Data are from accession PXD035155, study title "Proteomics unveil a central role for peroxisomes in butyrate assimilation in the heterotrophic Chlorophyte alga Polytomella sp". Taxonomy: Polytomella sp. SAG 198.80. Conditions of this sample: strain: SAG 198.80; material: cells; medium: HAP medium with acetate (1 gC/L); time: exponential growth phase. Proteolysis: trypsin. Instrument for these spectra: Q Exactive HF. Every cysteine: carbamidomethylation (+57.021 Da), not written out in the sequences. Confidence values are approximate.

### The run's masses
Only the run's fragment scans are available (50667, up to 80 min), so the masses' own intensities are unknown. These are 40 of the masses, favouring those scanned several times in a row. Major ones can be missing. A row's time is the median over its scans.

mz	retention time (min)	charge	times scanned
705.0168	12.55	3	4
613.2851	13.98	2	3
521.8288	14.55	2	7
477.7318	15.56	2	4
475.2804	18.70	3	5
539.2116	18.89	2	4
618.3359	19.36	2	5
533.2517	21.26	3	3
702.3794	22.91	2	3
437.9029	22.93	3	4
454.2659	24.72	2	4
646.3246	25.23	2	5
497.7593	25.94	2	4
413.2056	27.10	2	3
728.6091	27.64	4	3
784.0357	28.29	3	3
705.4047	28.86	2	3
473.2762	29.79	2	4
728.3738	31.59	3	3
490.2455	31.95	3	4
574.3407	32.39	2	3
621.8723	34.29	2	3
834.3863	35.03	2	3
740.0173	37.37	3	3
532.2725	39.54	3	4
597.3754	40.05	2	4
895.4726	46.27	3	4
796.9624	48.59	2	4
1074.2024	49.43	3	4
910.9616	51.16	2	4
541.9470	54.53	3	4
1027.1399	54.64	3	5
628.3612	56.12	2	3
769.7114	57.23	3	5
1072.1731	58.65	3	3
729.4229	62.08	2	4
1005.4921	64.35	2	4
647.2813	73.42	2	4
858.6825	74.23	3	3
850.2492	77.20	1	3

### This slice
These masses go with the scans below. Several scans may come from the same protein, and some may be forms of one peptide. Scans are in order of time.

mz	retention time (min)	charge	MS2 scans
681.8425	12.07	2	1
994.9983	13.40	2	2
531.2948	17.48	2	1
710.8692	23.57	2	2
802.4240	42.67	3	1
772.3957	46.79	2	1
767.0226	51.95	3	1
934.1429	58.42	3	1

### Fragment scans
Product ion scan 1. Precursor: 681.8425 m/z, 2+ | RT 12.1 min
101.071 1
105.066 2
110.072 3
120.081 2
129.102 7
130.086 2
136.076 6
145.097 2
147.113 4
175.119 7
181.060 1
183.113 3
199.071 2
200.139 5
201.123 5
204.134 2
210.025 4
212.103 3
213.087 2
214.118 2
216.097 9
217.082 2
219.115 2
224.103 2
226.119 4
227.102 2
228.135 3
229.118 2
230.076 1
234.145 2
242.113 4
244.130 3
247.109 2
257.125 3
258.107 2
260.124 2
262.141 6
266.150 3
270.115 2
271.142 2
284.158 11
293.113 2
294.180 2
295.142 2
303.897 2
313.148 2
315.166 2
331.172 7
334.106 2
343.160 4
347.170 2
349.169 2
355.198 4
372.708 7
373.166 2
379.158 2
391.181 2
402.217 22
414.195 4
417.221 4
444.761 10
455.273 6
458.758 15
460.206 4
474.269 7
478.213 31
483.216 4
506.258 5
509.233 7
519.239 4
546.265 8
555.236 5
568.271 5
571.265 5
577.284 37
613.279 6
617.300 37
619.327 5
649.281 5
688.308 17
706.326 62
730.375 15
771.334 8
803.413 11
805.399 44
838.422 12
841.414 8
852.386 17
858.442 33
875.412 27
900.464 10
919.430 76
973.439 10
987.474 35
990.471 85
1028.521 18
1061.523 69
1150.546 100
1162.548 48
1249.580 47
Candidate peptides: {"ISTAANVEVSEDK": 0.99}
From: FAD-binding FR-type domain-containing protein (PPAR00522_LOCUS19663, A0A7S0VKP8, Polytomella parva)
Matched peaks: y1-H2O = 129.102 | y1-NH3 = 130.086 | y1 = 147.113 | b2-H2O = 183.113 | int SE-H2O = 199.071 | b2 = 201.123 | int NV = 214.118 | int SE = 217.082 | int VE = 229.118 | int STA-H2O = 242.113 | y2-H2O = 244.130 | int AAN = 257.125 | int STA = 260.124 | y2 = 262.141 | b3-H2O = 284.158 | int NVE = 343.160 | b4-H2O = 355.198 | y3-H2O = 373.166 | y3 = 391.181 | int ANVE = 414.195 | y4-H2O = 460.206 | y4 = 478.213 | y5 = 577.284 | y6-H2O = 688.308 | y6 = 706.326 | y7 = 805.399 | y8 = 919.430 | y9-NH3 = 973.439 | y9 = 990.471 | y10 = 1061.523 | y11 = 1162.548 | y12 = 1249.580

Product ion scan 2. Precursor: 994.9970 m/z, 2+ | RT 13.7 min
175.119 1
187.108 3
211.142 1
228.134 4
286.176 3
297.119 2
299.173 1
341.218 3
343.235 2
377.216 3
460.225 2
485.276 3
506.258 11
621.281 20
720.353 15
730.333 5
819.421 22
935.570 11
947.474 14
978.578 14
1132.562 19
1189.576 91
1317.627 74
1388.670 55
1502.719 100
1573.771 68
Candidate peptides: {"SVVQANAQGNAQVVDETTR picked at isotope +2": 0.99}
From: FAD-binding FR-type domain-containing protein (PPAR00522_LOCUS19663, A0A7S0VKP8, Polytomella parva)
Matched peaks: y1 = 175.119 | b2 = 187.108 | int VQ = 228.134 | b3 = 286.176 | int VQA = 299.173 | y3 = 377.216 | b5 = 485.276 | y4 = 506.258 | y5 = 621.281 | y6 = 720.353 | y7 = 819.421 | y8 = 947.474 | y10 = 1132.562 | y11 = 1189.576 | y12 = 1317.627 | y13 = 1388.670 | y14 = 1502.719 | y15 = 1573.771

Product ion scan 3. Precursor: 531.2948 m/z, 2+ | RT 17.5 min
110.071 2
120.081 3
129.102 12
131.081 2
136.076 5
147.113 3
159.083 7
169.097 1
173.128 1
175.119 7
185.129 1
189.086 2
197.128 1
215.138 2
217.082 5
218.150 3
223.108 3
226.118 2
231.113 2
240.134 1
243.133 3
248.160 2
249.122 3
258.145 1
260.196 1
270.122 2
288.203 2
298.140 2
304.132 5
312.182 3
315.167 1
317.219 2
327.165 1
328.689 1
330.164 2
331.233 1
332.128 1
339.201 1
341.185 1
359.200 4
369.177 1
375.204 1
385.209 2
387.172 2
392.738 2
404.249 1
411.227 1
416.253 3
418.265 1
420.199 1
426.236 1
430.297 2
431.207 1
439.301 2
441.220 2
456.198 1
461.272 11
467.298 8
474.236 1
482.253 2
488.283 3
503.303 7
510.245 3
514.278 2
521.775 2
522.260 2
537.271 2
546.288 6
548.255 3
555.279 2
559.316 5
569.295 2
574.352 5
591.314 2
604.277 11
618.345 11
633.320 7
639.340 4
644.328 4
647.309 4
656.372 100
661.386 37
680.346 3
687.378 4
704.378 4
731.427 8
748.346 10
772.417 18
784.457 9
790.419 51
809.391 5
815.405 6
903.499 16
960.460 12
Candidate peptides: {"SAIESIGSVAK": 0.99}
From: FAD-binding FR-type domain-containing protein (PPAR00522_LOCUS19663, A0A7S0VKP8, Polytomella parva)
Matched peaks: y1-H2O = 129.102 | a2 = 131.081 | y1 = 147.113 | y2 = 218.150 | int SIG-H2O = 240.134 | int SIG = 258.145 | int GSVA = 315.167 | y3 = 317.219 | int IES = 330.164 | y4 = 404.249 | y5 = 461.272 | y6 = 574.352 | y7 = 661.386 | y8-H2O = 772.417 | y8 = 790.419 | y9 = 903.499

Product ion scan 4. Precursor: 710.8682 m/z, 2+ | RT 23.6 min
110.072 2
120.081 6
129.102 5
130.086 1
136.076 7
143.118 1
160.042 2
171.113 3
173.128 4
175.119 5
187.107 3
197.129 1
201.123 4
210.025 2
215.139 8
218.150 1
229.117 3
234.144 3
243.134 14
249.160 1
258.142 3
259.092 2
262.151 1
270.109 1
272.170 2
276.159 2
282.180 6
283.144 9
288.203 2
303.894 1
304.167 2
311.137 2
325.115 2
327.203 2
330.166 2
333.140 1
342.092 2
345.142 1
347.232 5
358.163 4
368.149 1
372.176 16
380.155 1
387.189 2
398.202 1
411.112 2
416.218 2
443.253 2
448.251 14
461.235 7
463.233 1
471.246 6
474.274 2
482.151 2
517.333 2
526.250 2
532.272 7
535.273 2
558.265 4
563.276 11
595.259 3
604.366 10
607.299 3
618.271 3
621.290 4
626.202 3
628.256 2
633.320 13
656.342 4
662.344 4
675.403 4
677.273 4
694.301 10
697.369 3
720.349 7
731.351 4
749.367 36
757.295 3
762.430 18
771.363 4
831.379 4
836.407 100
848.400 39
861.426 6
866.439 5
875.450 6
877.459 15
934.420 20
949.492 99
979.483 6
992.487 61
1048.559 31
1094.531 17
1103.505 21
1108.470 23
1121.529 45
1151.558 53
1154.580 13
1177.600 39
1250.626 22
Candidate peptides: {"AVVGFVQNAQMTR": 0.99}
From: FAD-binding FR-type domain-containing protein (PPAR00522_LOCUS19663, A0A7S0VKP8, Polytomella parva)
Matched peaks: imm(F) = 120.081 | a2 = 143.118 | b2 = 171.113 | y1 = 175.119 | b4 = 327.203 | b5 = 474.274 | y4 = 535.273 | y6 = 720.349 | y7-NH3 = 831.379 | y7 = 848.400 | y9 = 1094.531 | y10 = 1151.558 | y11 = 1250.626

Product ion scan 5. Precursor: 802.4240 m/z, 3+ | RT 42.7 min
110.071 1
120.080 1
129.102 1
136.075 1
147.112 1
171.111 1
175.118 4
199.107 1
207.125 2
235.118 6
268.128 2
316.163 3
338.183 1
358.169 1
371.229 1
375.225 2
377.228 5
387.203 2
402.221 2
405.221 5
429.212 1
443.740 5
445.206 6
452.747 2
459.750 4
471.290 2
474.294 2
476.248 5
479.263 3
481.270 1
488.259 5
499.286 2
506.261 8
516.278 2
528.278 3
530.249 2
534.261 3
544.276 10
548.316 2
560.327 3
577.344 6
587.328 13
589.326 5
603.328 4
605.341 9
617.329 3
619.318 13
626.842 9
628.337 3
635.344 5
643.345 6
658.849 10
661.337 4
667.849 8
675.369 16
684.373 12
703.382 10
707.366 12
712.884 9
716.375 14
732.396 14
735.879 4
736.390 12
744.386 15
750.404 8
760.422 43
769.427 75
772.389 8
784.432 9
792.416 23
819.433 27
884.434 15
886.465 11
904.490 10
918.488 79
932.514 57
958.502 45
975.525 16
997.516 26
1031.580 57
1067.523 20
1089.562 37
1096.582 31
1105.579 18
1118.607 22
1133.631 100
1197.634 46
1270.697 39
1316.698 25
Candidate peptides: {"PEAHALLATANPTSLPAFEVVEK": 0.99}
From: Uncharacterized protein (PPAR00522_LOCUS7130, A0A7S0UW77, Polytomella parva)
Matched peaks: imm(H) = 110.071 | imm(F) = 120.080 | y1-H2O = 129.102 | y1 = 147.112 | a2 = 199.107 | int PAF = 316.163 | int ATAN = 358.169 | y3 = 375.225 | b8^2 = 402.221 | b9-H2O^2 = 443.740 | int PAFE = 445.206 | b9^2 = 452.747 | y8^2 = 459.750 | y4 = 474.294 | b10-H2O^2 = 479.263 | b10^2 = 488.259 | int PAFEV = 544.276 | y5 = 603.328 | b6 = 619.318 | b13-H2O^2 = 635.344 | int PAFEVV = 643.345 | y12^2 = 658.849 | y20^3 = 703.382 | y13-NH3^2 = 707.366 | b7 = 732.396 | b15-NH3^2 = 735.879 | b15^2 = 744.386 | y6 = 750.404 | b17-H2O^2 = 819.433 | b9-H2O = 886.465 | b9 = 904.490 | y8 = 918.488 | b10 = 975.525 | y9 = 1031.580 | b11 = 1089.562 | y10 = 1118.607 | y12 = 1316.698

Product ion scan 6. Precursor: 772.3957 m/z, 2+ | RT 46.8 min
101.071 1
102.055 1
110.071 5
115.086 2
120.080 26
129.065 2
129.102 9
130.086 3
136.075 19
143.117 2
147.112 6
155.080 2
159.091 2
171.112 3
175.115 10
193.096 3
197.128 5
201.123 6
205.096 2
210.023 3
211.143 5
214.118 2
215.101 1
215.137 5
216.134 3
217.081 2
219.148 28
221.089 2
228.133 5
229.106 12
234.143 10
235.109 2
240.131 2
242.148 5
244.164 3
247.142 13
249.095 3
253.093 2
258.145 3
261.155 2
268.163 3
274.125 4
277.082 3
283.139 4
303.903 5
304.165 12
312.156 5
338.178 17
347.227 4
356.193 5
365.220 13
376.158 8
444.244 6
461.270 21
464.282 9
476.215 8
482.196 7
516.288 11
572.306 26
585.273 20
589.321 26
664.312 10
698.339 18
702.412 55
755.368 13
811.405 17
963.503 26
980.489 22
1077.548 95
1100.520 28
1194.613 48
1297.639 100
Candidate peptides: {"VFGYNNFLQNLSK": 0.99}
From: Uncharacterized protein (PPAR00522_LOCUS2750, A0A7S0ULY5, Polytomella parva)
Matched peaks: imm(Q) = 101.071 | imm(F) = 120.080 | y1-H2O = 129.102 | y1-NH3 = 130.086 | imm(Y) = 136.075 | y1 = 147.112 | int GY-CO = 193.096 | int LS = 201.123 | int FG = 205.096 | y2-H2O = 216.134 | a2 = 219.148 | int GY = 221.089 | int NL = 228.133 | y2 = 234.143 | int LQ = 242.148 | b2 = 247.142 | b3 = 304.165 | y3 = 347.227 | int LQN = 356.193 | int NNF = 376.158 | y4-NH3 = 444.244 | y4 = 461.270 | int FGYN = 482.196 | y5-NH3 = 572.306 | y5 = 589.321 | y6 = 702.412 | y9 = 1077.548 | y11 = 1297.639

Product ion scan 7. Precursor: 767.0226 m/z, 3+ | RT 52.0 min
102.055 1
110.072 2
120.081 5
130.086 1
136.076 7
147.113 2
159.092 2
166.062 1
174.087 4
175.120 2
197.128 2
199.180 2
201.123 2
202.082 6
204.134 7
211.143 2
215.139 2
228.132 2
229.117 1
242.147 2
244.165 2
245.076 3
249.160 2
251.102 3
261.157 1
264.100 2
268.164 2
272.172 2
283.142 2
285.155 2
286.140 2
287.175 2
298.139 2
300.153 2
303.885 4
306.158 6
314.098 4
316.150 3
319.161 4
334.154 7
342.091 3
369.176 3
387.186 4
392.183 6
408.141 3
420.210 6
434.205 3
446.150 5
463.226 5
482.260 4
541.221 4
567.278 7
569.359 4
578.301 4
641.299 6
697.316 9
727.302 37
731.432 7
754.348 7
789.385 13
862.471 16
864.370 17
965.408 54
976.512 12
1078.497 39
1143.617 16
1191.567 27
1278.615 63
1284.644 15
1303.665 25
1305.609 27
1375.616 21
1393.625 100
Candidate peptides: {"NSEDYLAIDSLLTHCFTDGK": 0.99}
From: Uncharacterized protein (PPAR00522_LOCUS7130, A0A7S0UW77, Polytomella parva)
Matched peaks: imm(E) = 102.055 | imm(H) = 110.072 | imm(F) = 120.081 | y1-NH3 = 130.086 | imm(Y) = 136.076 | y1 = 147.113 | a2 = 174.087 | int LT-H2O = 197.128 | int SL = 201.123 | b2 = 202.082 | y2 = 204.134 | int LT = 215.139 | int ID = 229.117 | int ED = 245.076 | int IDS-H2O = 298.139 | int AID = 300.153 | b3-NH3 = 314.098 | int IDS = 316.150 | y3 = 319.161 | int AIDS = 387.186 | int DYL = 392.183 | int EDY = 408.141 | y4 = 420.210 | b4 = 446.150 | y5 = 567.278 | y12^2 = 697.316 | y6 = 727.302 | y14^2 = 789.385 | y7 = 864.370 | y8 = 965.408 | y9 = 1078.497 | y10 = 1191.567 | y11 = 1278.615 | y12-H2O = 1375.616 | y12 = 1393.625

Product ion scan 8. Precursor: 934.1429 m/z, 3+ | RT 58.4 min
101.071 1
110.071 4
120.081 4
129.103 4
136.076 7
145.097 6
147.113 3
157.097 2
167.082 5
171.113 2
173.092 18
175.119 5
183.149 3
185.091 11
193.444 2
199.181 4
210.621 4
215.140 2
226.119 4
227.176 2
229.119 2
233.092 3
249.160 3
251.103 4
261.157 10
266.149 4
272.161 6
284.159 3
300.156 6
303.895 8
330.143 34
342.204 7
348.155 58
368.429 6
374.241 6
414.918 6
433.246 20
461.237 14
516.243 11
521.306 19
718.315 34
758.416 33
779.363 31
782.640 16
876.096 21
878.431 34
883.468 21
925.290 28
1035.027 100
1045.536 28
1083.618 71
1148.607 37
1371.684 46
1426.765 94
Candidate peptides: {"TAVPSYLPSVSYFQNNFHNIFLNK": 0.90}
From: Uncharacterized protein (PPAR00522_LOCUS7130, A0A7S0UW77, Polytomella parva)
Matched peaks: imm(Q) = 101.071 | imm(H) = 110.071 | imm(F) = 120.081 | y1-H2O = 129.103 | imm(Y) = 136.076 | a2 = 145.097 | y1 = 147.113 | b2 = 173.092 | y2 = 261.157 | int VPS-H2O = 266.149 | b3 = 272.161 | int VPS = 284.159 | int PSY = 348.155 | y3 = 374.241 | y4 = 521.306 | y17^2 = 1035.027 | y11-NH3 = 1371.684

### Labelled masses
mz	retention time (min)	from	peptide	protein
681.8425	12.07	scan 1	ISTAANVEVSEDK	FAD-binding FR-type domain-containing protein (A0A7S0VKP8)
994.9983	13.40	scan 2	SVVQANAQGNAQVVDETTR picked at isotope +2	FAD-binding FR-type domain-containing protein (A0A7S0VKP8)
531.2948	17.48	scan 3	SAIESIGSVAK	FAD-binding FR-type domain-containing protein (A0A7S0VKP8)
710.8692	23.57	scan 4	AVVGFVQNAQMTR	FAD-binding FR-type domain-containing protein (A0A7S0VKP8)
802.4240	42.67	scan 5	PEAHALLATANPTSLPAFEVVEK	Uncharacterized protein (A0A7S0UW77)
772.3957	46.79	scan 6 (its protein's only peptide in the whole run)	VFGYNNFLQNLSK	Uncharacterized protein (A0A7S0ULY5) (rests on one peptide)
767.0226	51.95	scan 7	NSEDYLAIDSLLTHCFTDGK	Uncharacterized protein (A0A7S0UW77)
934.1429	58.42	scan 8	TAVPSYLPSVSYFQNNFHNIFLNK	Uncharacterized protein (A0A7S0UW77)

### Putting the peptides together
- Scans 1, 2, 3 and 4: 4 peptides of FAD-binding FR-type domain-containing protein (PPAR00522_LOCUS19663, A0A7S0VKP8, Polytomella parva). These scans cover residues 184-194, 505-517, 720-738 and 881-893 of its 971 residues.
- Scans 5, 7 and 8: 3 peptides of Uncharacterized protein (PPAR00522_LOCUS7130, A0A7S0UW77, Polytomella parva). These scans cover residues 2-24, 47-66 and 117-140 of its 196 residues.